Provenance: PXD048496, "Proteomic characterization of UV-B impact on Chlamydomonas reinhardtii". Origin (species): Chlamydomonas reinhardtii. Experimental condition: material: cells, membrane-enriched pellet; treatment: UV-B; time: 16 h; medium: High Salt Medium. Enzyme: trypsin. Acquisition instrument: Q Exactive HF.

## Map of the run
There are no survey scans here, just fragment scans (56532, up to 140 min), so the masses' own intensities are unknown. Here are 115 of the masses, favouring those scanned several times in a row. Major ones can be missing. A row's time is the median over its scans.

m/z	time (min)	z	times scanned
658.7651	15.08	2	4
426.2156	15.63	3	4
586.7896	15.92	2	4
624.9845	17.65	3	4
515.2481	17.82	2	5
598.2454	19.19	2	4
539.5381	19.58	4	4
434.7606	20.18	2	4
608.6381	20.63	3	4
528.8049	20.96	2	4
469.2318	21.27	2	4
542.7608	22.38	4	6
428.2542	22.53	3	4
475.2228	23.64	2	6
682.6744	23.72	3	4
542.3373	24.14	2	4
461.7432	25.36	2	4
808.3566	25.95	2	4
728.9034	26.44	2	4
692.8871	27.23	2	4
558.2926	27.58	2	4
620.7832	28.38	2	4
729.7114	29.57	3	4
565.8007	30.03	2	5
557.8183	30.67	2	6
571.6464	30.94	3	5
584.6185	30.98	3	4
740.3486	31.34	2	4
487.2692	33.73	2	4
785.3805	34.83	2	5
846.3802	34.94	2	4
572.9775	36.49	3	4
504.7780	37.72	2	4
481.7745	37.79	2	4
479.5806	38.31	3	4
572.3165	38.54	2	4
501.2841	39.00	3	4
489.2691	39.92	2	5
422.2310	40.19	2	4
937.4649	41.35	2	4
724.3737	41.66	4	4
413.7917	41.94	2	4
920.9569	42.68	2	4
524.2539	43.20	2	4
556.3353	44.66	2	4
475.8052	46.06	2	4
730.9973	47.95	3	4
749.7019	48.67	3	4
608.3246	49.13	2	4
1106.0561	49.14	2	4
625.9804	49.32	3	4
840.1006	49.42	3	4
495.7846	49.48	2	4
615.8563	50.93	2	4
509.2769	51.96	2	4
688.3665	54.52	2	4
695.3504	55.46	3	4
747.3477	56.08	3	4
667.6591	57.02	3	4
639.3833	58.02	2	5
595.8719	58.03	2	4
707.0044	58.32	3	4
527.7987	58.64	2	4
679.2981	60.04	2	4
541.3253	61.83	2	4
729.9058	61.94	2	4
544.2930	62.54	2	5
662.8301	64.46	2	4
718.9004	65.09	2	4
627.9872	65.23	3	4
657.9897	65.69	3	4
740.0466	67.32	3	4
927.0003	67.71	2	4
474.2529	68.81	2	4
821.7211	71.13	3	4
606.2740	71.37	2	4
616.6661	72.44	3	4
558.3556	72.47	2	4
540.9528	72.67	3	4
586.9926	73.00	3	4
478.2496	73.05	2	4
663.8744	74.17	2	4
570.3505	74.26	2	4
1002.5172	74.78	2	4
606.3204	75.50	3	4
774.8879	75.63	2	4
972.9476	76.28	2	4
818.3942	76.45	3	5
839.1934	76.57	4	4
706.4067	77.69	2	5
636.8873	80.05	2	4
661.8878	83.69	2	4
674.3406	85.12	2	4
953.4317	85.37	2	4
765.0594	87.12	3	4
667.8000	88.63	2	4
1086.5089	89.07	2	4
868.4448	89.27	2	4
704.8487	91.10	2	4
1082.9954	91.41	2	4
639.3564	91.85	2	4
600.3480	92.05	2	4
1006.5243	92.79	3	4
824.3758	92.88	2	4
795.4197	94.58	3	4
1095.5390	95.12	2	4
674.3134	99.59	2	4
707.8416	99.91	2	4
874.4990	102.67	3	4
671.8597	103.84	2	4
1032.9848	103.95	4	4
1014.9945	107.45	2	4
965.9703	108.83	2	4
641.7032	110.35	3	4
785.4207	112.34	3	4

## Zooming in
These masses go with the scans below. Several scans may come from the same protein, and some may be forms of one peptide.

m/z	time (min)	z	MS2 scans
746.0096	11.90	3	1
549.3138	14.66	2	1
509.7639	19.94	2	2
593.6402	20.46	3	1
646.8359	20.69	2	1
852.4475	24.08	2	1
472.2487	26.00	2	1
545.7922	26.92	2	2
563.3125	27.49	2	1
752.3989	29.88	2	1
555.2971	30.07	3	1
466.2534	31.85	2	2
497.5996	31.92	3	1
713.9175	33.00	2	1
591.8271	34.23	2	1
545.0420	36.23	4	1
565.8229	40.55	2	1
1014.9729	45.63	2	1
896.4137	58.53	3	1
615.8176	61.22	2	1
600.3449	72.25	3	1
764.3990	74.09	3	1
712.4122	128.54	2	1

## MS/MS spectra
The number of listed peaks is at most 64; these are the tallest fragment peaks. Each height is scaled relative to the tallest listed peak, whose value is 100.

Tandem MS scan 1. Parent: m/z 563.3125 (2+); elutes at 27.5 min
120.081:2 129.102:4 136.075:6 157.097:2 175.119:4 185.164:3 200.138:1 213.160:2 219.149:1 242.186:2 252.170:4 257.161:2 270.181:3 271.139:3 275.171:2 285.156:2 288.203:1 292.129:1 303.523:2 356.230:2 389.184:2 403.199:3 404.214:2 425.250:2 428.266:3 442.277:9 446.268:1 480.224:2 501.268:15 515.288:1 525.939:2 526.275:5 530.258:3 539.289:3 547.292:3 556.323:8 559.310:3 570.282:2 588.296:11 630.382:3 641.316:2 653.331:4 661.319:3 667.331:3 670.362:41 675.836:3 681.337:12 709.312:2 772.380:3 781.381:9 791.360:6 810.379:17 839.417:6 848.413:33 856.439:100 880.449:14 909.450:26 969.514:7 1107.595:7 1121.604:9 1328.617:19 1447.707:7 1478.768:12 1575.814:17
Best hit: [Formyl]-KIWNNPGIR
Reliability: favoured
Next best: K[Formyl]IWNNPGIR - outside chance
Same sequence; the site is what is uncertain.
Source protein: aspartate-semialdehyde dehydrogenase (CHLRE_09g389689v5, A8J173)
Peak labels for the leading candidate:
856.44,y7
670.36,y6
442.28,y4
556.32,y5
839.42,y7-NH3
653.33,y6-NH3
175.12,y1
129.10,a1
252.17,b2-H2O
428.27,a3
270.18,b2
539.29,y5-NH3
242.19,a2
425.25,y4-NH3
157.10,b1
288.20,y2

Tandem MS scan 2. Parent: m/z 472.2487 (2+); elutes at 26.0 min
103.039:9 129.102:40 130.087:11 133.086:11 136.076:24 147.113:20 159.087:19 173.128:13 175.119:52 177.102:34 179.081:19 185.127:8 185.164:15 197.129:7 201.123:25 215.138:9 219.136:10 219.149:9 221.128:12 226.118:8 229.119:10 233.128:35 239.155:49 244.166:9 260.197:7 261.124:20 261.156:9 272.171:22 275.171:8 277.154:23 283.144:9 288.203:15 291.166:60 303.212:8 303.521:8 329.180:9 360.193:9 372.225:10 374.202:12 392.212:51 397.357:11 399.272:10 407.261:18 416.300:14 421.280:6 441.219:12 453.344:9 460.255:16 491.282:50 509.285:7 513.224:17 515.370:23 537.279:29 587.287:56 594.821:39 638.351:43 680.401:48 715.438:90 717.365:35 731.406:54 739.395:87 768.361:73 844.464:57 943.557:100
Best hit: GFTFVTSGK
Reliability: secure
Source protein: Dynamin N-terminal domain-containing protein (CHLRE_12g557250v5, A8JGY8)
Peak labels:
739.40,y7
291.17,y3
392.21,y4
491.28,y5
638.35,y6
129.10,y1-H2O
177.10,a2
147.11,y1
374.20,y4-H2O
130.09,y1-NH3

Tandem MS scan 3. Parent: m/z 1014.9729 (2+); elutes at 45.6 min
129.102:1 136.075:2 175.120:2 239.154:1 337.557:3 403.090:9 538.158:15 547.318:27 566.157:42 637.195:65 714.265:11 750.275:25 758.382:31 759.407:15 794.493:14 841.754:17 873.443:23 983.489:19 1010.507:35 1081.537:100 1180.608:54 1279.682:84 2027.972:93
Best hit: C[Pyro-carbamidomethyl]SGDYAIVVAHNPDTGITR
Reliability: favoured
Source protein: Uncharacterized protein (CHLRE_12g535851v5, A0A2K3D552), if the peptide is right
Peak labels:
1081.54,y10
1279.68,y12
637.20,b6
1180.61,y11
566.16,b5
1010.51,y9
547.32,y5
750.28,b7
873.44,y8
759.41,y7
538.16,a5
403.09,b4
136.08,imm Y
175.12,y1

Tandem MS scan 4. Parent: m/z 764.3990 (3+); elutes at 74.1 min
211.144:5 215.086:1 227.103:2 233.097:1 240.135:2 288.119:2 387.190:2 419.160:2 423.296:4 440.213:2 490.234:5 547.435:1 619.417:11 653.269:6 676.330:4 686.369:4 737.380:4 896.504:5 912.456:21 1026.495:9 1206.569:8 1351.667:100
Best hit: MTEGVPLVIPEVNPEAMSHIK
Reliability: probable
Source protein: aspartate-semialdehyde dehydrogenase (CHLRE_09g389689v5, A8J173)
Peak labels:
1351.67,y12
912.46,y8
1026.50,y9
653.27,internal-PEAMSH
211.14,internal-PL
676.33,y12²⁺
686.37,y6
423.30,internal-PLVI
288.12,internal-TEG
387.19,internal-TEGV
419.16,b4
440.21,internal-PEVN
227.10,internal-PE
215.09,b2-H2O
233.10,b2

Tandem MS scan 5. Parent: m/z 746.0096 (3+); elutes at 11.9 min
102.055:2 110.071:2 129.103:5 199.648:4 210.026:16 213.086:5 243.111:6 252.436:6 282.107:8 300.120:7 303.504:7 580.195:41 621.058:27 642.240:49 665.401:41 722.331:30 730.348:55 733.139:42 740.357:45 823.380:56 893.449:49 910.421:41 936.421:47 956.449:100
Best hit: M[Oxidation]RPLSEPEPDSASTSSASGASR
Reliability: uncertain
Source protein: SnoaL-like domain-containing protein (CHLRE_03g153750v5, A0A2K3DVW2), if the peptide is right
Peak labels:
956.45,b8
823.38,y9
730.35,b6
910.42,y10
722.33,y8
213.09,internal-PD
102.06,imm E

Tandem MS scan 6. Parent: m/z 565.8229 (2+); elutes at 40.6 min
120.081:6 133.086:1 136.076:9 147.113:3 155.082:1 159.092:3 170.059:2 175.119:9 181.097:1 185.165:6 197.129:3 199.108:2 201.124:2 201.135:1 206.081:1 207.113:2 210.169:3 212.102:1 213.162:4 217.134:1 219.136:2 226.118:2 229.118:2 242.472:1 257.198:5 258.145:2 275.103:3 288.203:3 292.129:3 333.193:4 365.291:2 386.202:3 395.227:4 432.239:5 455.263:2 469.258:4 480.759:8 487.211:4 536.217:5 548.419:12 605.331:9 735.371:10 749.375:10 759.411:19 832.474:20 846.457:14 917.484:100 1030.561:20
Best hit: VLASPTWSLR picked at isotope +1
Reliability: secure
Source protein: Electron transfer flavoprotein-ubiquinone oxidoreductase (CHLRE_02g094300v5, A0A2K3E1J5)
Peak labels:
917.48,y8
1030.56,y9
759.41,y6
846.46,y7
175.12,y1
185.17,a2
213.16,b2
288.20,y2
159.09,imm W
201.12,internal-SL
199.11,internal-PT
181.10,internal-PT-H2O

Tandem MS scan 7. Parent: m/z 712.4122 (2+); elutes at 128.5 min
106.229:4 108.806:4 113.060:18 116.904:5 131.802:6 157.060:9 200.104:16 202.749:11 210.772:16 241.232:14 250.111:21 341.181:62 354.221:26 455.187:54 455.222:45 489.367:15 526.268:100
Best hit: [Formyl]-GAALNAVQIAELLL
Reliability: uncertain
Source protein: aspartate-semialdehyde dehydrogenase (CHLRE_09g389689v5, A8J173), if the peptide is right
Peak labels:
526.27,b6
341.18,b4
455.22,b5
200.10,a3
157.06,b2

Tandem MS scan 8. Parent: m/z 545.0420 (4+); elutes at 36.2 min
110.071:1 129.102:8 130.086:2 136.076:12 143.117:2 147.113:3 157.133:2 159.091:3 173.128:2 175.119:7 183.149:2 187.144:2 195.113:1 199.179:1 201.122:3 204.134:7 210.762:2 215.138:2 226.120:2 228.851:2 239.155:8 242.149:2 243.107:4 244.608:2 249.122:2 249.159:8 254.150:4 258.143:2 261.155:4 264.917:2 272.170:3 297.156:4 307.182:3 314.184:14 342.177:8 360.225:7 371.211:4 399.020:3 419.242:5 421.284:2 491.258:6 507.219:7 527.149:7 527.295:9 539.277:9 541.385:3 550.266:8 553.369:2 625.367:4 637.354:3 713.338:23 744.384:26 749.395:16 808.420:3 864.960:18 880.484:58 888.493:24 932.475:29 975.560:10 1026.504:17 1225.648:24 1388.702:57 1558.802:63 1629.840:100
Best hit: YLATVAAVYHRPPETFVSR
Reliability: probable
Source protein: Beta-adaptin appendage C-terminal subdomain domain-containing protein (CHLRE_11g478156v5, A0A2K3D8H2)
Peak labels:
1629.84,y14
1558.80,y13
1388.70,y11
932.48,y8
744.38,y12²⁺
1225.65,y10
864.96,y15²⁺
136.08,imm Y
249.16,a2
175.12,y1
491.26,y4-NH3
201.12,internal-TV
242.15,internal-VAA
249.12,internal-TF
173.13,internal-TV-CO
195.11,internal-PP
110.07,imm H

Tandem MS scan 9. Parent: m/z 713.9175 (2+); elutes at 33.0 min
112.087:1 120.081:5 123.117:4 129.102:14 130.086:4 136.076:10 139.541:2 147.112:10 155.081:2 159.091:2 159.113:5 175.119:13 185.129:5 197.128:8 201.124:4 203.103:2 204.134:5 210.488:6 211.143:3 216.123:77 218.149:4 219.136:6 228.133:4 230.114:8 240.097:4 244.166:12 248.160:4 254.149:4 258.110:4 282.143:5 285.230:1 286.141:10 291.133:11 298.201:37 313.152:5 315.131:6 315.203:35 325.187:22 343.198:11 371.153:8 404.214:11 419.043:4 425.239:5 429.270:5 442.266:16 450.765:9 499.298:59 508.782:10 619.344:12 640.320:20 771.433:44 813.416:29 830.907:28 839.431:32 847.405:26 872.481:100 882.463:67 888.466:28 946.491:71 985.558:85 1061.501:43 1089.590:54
Best hit: LTQVLTSALGQPAK
Reliability: secure
Source protein: VWFA domain-containing protein (CHLRE_09g401900v5, A0A2K3DCR6)
Peak labels:
872.48,y9
985.56,y10
771.43,y8
315.20,y3
325.19,b3-H2O
442.27,b4
129.10,y1-H2O
343.20,b3
147.11,y1
197.13,b2-H2O
425.24,b4-NH3
218.15,y2
130.09,y1-NH3
201.12,y2-NH3

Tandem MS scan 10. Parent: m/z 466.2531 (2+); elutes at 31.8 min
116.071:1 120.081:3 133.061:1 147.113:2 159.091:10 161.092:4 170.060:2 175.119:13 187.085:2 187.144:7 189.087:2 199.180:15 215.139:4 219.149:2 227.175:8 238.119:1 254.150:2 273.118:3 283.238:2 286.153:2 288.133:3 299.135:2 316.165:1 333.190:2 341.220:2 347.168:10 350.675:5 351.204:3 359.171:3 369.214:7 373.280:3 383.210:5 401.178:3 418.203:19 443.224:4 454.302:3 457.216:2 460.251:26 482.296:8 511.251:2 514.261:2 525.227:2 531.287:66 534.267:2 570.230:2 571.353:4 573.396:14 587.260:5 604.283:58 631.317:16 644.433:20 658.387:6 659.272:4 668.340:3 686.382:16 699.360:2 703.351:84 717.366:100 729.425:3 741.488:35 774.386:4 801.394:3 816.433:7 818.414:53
Best hit: ITWAIGDR
Reliability: secure
Source protein: NADH-ubiquinone oxidoreductase chain 5 (ND5, P08739)
Peak labels:
717.37,y6
531.29,y5
818.41,y7
460.25,y4
175.12,y1
159.09,imm W
347.17,y3
187.14,a2
383.21,b3-H2O
350.68,y6-NH3²⁺
443.22,y4-NH3
215.14,b2
801.39,y7-NH3
288.13,internal-TW
359.17,internal-TWA
273.12,y2-NH3
699.36,y6-H2O
514.26,y5-NH3

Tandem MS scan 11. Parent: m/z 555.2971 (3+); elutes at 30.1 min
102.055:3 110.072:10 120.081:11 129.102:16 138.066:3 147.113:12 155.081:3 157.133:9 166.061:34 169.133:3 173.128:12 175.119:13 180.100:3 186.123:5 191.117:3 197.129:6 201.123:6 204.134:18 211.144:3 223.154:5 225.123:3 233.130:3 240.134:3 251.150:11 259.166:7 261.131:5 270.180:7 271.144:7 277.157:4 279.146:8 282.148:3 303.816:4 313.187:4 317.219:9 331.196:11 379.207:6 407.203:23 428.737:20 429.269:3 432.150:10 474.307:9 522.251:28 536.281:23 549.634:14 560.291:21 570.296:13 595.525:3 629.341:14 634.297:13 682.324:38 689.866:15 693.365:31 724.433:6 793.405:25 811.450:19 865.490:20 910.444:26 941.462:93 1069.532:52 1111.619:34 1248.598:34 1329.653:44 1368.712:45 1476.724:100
Best hit: [Formyl]-HIQLAIRNDEELGK
Reliability: uncertain
Source protein: Histone H2A (H2A-II, P50567), if the peptide is right
Peak labels:
1368.71,y12-NH3
1329.65,b11-H2O
166.06,b1
407.20,b3
204.13,y2
129.10,y1-H2O
629.34,y11²⁺
147.11,y1
251.15,a2
110.07,imm H
317.22,y3
279.15,b2
379.21,a3
186.12,y2-H2O
313.19,internal-QLA
102.06,imm E
138.07,a1

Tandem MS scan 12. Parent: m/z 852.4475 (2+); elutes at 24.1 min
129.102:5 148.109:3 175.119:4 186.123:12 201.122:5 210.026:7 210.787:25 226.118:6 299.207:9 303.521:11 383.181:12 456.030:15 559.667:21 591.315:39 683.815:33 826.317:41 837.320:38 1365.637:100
Best hit: no confident match

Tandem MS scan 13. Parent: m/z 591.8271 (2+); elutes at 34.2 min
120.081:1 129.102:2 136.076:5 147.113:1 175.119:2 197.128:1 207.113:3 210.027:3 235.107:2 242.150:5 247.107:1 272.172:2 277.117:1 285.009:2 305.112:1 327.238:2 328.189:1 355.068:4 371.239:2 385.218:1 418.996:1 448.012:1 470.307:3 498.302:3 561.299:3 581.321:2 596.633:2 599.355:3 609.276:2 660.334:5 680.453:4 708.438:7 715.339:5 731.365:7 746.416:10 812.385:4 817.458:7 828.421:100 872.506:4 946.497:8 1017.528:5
Best hit: AGLLPAGGREEL
Reliability: probable
Source protein: Wax synthase domain-containing protein (CHLRE_07g349650v5, A0A2K3DL69)
Peak labels:
828.42,y8
731.37,y7
660.33,y6
242.15,b3

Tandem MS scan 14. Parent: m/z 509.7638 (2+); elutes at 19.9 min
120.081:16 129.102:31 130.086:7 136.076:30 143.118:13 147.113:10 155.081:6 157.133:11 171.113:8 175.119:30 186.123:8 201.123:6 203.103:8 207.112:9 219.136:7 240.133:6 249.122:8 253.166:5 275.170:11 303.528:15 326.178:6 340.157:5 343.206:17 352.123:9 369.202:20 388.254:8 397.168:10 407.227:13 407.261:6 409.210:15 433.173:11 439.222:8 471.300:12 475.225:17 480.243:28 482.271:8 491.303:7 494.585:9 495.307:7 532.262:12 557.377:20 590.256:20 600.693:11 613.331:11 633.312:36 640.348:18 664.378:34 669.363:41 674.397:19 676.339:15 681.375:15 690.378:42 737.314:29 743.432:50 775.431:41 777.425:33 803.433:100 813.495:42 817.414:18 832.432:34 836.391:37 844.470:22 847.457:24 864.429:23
Best hit: GPSSPIAFDK
Reliability: probable
Source protein: Carbohydrate binding module family 25 domain-containing protein (CHLRE_13g579566v5, A0A2K3D091)
Peak labels:
690.38,y6
777.43,y7
129.10,y1-H2O
480.24,y4
120.08,imm F
409.21,y3
147.11,y1
130.09,y1-NH3
155.08,b2

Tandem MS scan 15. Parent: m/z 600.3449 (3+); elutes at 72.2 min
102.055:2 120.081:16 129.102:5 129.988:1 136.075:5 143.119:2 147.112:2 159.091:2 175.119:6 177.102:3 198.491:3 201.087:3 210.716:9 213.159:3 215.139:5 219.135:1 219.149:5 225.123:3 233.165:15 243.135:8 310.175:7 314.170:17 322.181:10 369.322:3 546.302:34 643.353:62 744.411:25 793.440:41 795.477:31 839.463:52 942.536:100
Best hit: SRPVILEFLTPGGGTVR
Reliability: probable
Source protein: VWFA domain-containing protein (CHLRE_09g401900v5, A0A2K3DCR6)
Peak labels:
942.54,b8
643.35,y7
839.46,y9-H2O
546.30,y6
795.48,b7
744.41,y8
120.08,imm F
322.18,y7²⁺
243.14,internal-LE
175.12,y1
215.14,internal-LT
225.12,internal-LE-H2O
213.16,internal-VI
102.06,imm E

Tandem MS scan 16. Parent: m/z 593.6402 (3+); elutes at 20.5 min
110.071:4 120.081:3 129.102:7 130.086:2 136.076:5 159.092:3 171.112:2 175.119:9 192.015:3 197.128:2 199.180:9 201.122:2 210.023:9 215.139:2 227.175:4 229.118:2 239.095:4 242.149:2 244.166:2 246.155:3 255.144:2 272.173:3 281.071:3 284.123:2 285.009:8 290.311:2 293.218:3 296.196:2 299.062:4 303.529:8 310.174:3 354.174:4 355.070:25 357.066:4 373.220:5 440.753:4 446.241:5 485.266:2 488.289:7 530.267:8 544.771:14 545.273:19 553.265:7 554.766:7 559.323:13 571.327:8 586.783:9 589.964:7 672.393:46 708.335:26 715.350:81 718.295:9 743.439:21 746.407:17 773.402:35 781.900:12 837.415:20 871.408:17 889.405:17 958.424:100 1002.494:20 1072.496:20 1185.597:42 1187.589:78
Best hit: TPQQVSEEHAILAEAR
Reliability: probable
Source protein: Myb-like domain-containing protein (CHLRE_03g144907v5, A0A2K3DV79)
Peak labels:
672.39,y6
743.44,y7
559.32,y5
781.90,y14-H2O²⁺
175.12,y1
446.24,y4
440.75,y8²⁺
110.07,imm H
246.16,y2
171.11,a2

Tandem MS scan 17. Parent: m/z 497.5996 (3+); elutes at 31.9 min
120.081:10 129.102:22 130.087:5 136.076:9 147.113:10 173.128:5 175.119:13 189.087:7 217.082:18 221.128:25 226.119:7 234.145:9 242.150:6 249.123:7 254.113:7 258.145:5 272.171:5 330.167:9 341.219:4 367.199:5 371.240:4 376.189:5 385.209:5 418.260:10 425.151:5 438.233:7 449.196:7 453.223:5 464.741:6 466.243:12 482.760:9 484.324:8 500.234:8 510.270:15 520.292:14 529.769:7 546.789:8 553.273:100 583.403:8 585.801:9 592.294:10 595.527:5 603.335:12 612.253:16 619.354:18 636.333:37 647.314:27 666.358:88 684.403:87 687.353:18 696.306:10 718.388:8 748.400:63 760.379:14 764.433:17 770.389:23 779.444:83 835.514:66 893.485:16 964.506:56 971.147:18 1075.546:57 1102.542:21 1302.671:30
Best hit: EGVLQAEKDFNLK
Reliability: secure
Source protein: Plectin/eS10 N-terminal domain-containing protein (CHLRE_09g411100v5, A8J4Q3)
Peak labels:
1075.55,y9-NH3
964.51,y8
636.33,y5
129.10,y1-H2O
764.43,y6
893.49,y7
603.34,y10²⁺
120.08,imm F
147.11,y1
482.76,y8²⁺
546.79,y9²⁺
438.23,y7-H2O²⁺
258.15,a3
130.09,y1-NH3
341.22,internal-VLQ

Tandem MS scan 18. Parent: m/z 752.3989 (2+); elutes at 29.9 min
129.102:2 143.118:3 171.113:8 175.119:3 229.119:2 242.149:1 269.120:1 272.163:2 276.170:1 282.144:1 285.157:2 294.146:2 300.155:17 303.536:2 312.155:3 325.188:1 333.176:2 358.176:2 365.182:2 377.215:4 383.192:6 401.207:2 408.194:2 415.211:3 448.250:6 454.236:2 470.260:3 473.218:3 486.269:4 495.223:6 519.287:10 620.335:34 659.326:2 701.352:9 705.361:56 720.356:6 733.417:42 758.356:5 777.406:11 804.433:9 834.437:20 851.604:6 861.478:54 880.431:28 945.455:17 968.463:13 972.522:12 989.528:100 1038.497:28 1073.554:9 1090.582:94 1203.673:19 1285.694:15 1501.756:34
Best hit: EVTALGGAVPISC[Carbamidomethyl]TK picked at isotope +1
Reliability: secure
Source protein: VWFA domain-containing protein (CHLRE_09g401900v5, A0A2K3DCR6)
Peak labels:
989.53,y10
705.36,y6
804.43,y7
495.22,y4
383.19,b4-H2O
312.16,b3-H2O
408.19,y3
229.12,b2
401.21,b4
129.10,y1-H2O
285.16,internal-GGAV
272.16,internal-VTA
242.15,internal-ALG
325.19,internal-GAVP

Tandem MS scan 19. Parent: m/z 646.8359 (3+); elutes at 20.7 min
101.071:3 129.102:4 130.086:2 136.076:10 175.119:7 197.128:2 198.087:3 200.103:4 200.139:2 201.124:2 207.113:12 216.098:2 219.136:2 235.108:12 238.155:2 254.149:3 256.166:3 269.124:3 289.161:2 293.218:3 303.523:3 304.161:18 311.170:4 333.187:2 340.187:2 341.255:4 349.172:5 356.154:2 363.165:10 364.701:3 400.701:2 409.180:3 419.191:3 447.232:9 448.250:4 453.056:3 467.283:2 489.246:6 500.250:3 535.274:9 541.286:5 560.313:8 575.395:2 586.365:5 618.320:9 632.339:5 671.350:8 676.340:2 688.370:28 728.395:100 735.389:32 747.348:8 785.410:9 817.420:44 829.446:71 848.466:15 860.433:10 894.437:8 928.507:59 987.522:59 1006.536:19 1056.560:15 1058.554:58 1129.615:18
Best hit: unassigned
Several fragments fit a peptide of similar m/z: YAAGLEQLNTGR (2+, m/z 646.84): y1 175.12, b2 235.11, y3 333.19, b4 363.17, y4 447.23, y5 560.31, y6 688.37, y7 817.42, y9 987.52, y10 1058.55

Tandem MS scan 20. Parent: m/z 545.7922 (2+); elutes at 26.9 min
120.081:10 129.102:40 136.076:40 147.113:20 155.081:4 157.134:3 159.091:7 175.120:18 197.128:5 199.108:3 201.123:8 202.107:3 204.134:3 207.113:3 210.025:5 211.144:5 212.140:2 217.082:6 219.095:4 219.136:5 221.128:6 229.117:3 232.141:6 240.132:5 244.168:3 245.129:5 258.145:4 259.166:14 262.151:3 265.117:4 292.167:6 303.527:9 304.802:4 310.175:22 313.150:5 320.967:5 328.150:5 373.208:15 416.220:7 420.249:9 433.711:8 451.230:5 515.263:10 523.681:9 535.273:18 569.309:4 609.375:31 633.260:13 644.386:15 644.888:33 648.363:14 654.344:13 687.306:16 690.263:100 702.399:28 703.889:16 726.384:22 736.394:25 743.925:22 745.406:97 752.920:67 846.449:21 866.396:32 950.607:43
Best hit: FPTPLDATTK
Reliability: secure
Source protein: aspartate-semialdehyde dehydrogenase (CHLRE_09g389689v5, A8J173)
Peak labels:
745.41,y7
129.10,y1-H2O
846.45,y8
147.11,y1
535.27,y5
373.21,y7²⁺
648.36,y6
120.08,imm F
420.25,y4
245.13,b2

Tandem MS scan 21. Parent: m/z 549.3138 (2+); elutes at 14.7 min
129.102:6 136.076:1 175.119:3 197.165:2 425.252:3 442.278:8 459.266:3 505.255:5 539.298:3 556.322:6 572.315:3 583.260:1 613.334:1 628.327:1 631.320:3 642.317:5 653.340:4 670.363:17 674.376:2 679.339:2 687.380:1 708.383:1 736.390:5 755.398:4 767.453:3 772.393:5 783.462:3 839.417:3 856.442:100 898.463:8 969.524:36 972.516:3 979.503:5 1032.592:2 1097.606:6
Best hit: KIWNNPGIR
Reliability: secure
Source protein: aspartate-semialdehyde dehydrogenase (CHLRE_09g389689v5, A8J173)
Peak labels:
856.44,y7
969.52,y8
670.36,y6
442.28,y4
556.32,y5
653.34,y6-NH3
425.25,y4-NH3
839.42,y7-NH3
539.30,y5-NH3
175.12,y1

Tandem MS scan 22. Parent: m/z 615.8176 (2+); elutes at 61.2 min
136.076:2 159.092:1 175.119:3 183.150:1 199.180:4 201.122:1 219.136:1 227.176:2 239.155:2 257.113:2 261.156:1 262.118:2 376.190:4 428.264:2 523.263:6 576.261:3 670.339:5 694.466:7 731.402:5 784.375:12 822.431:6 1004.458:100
Best hit: LIGYNFFSGGR
Reliability: secure
Source protein: VWFA domain-containing protein (CHLRE_09g401900v5, A0A2K3DCR6)
Peak labels:
1004.46,y9
784.38,y7
523.26,y5
199.18,a2
376.19,y4
175.12,y1
136.08,imm Y
262.12,internal-NF
227.18,b2

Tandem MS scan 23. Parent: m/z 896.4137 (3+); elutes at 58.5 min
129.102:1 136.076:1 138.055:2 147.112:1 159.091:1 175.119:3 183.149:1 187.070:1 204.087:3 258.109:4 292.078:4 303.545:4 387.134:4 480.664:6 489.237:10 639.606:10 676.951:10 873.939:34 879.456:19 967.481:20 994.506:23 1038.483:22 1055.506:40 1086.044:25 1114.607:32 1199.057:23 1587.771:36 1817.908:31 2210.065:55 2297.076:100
Best hit: MC[Carbamidomethyl]VSTYQAASGAGAAAMEELRQQTR
Reliability: favoured
Source protein: aspartate-semialdehyde dehydrogenase (CHLRE_09g389689v5, A8J173), if the peptide is right
Peak labels:
2297.08,y22
2210.07,y21
873.94,y17²⁺
1817.91,y18
292.08,b2
175.12,y1
136.08,imm Y

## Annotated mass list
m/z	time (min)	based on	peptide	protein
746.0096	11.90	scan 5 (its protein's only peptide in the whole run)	M[Oxidation]RPLSEPEPDSASTSSASGASR (uncertain)	SnoaL-like domain-containing protein (A0A2K3DVW2), if the peptide is right (rests on one peptide)
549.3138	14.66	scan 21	KIWNNPGIR	aspartate-semialdehyde dehydrogenase (A8J173)
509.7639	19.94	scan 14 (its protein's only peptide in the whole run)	GPSSPIAFDK	Carbohydrate binding module family 25 domain-containing protein (A0A2K3D091) (rests on one peptide)
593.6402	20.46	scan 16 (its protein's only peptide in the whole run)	TPQQVSEEHAILAEAR	Myb-like domain-containing protein (A0A2K3DV79) (rests on one peptide)
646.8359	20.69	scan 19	no label	-
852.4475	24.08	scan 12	no label	-
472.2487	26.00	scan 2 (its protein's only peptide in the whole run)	GFTFVTSGK	Dynamin N-terminal domain-containing protein (A8JGY8) (rests on one peptide)
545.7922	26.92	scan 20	FPTPLDATTK	aspartate-semialdehyde dehydrogenase (A8J173)
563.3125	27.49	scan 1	[Formyl]-KIWNNPGIR (site uncertain)	aspartate-semialdehyde dehydrogenase (A8J173)
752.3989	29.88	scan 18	EVTALGGAVPISC[Carbamidomethyl]TK picked at isotope +1	VWFA domain-containing protein (A0A2K3DCR6)
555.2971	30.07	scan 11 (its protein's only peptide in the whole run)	[Formyl]-HIQLAIRNDEELGK (only a guess)	H2A-II, if the peptide is right (rests on one peptide)
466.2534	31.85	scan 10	ITWAIGDR	ND5
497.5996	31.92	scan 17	EGVLQAEKDFNLK	Plectin/eS10 N-terminal domain-containing protein (A8J4Q3)
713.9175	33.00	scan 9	LTQVLTSALGQPAK	VWFA domain-containing protein (A0A2K3DCR6)
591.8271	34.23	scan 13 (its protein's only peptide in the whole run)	AGLLPAGGREEL	Wax synthase domain-containing protein (A0A2K3DL69) (rests on one peptide)
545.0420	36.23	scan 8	YLATVAAVYHRPPETFVSR	Beta-adaptin appendage C-terminal subdomain domain-containing protein (A0A2K3D8H2)
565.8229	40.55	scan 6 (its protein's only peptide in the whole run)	VLASPTWSLR picked at isotope +1	Electron transfer flavoprotein-ubiquinone oxidoreductase (A0A2K3E1J5) (rests on one peptide)
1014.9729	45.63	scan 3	C[Pyro-carbamidomethyl]SGDYAIVVAHNPDTGITR (uncertain)	Uncharacterized protein (A0A2K3D552), if the peptide is right
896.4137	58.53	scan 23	MC[Carbamidomethyl]VSTYQAASGAGAAAMEELRQQTR (uncertain)	aspartate-semialdehyde dehydrogenase (A8J173), if the peptide is right
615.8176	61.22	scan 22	LIGYNFFSGGR	VWFA domain-containing protein (A0A2K3DCR6)
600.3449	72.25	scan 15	SRPVILEFLTPGGGTVR	VWFA domain-containing protein (A0A2K3DCR6)
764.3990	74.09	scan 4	MTEGVPLVIPEVNPEAMSHIK	aspartate-semialdehyde dehydrogenase (A8J173)
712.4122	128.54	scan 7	[Formyl]-GAALNAVQIAELLL (only a guess)	aspartate-semialdehyde dehydrogenase (A8J173), if the peptide is right

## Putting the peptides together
- Scans 1, 4, 20 and 21: 3 peptides of aspartate-semialdehyde dehydrogenase (CHLRE_09g389689v5, A8J173). These scans cover residues 131-151, 256-264 and 316-325 of its 370 residues. Scans 7 and 23 may belong here too.
- Scans 9, 15, 18 and 22: 4 peptides of VWFA domain-containing protein (CHLRE_09g401900v5, A0A2K3DCR6). These scans cover residues 355-368, 699-709, 882-896 and 944-960 of its 1276 residues.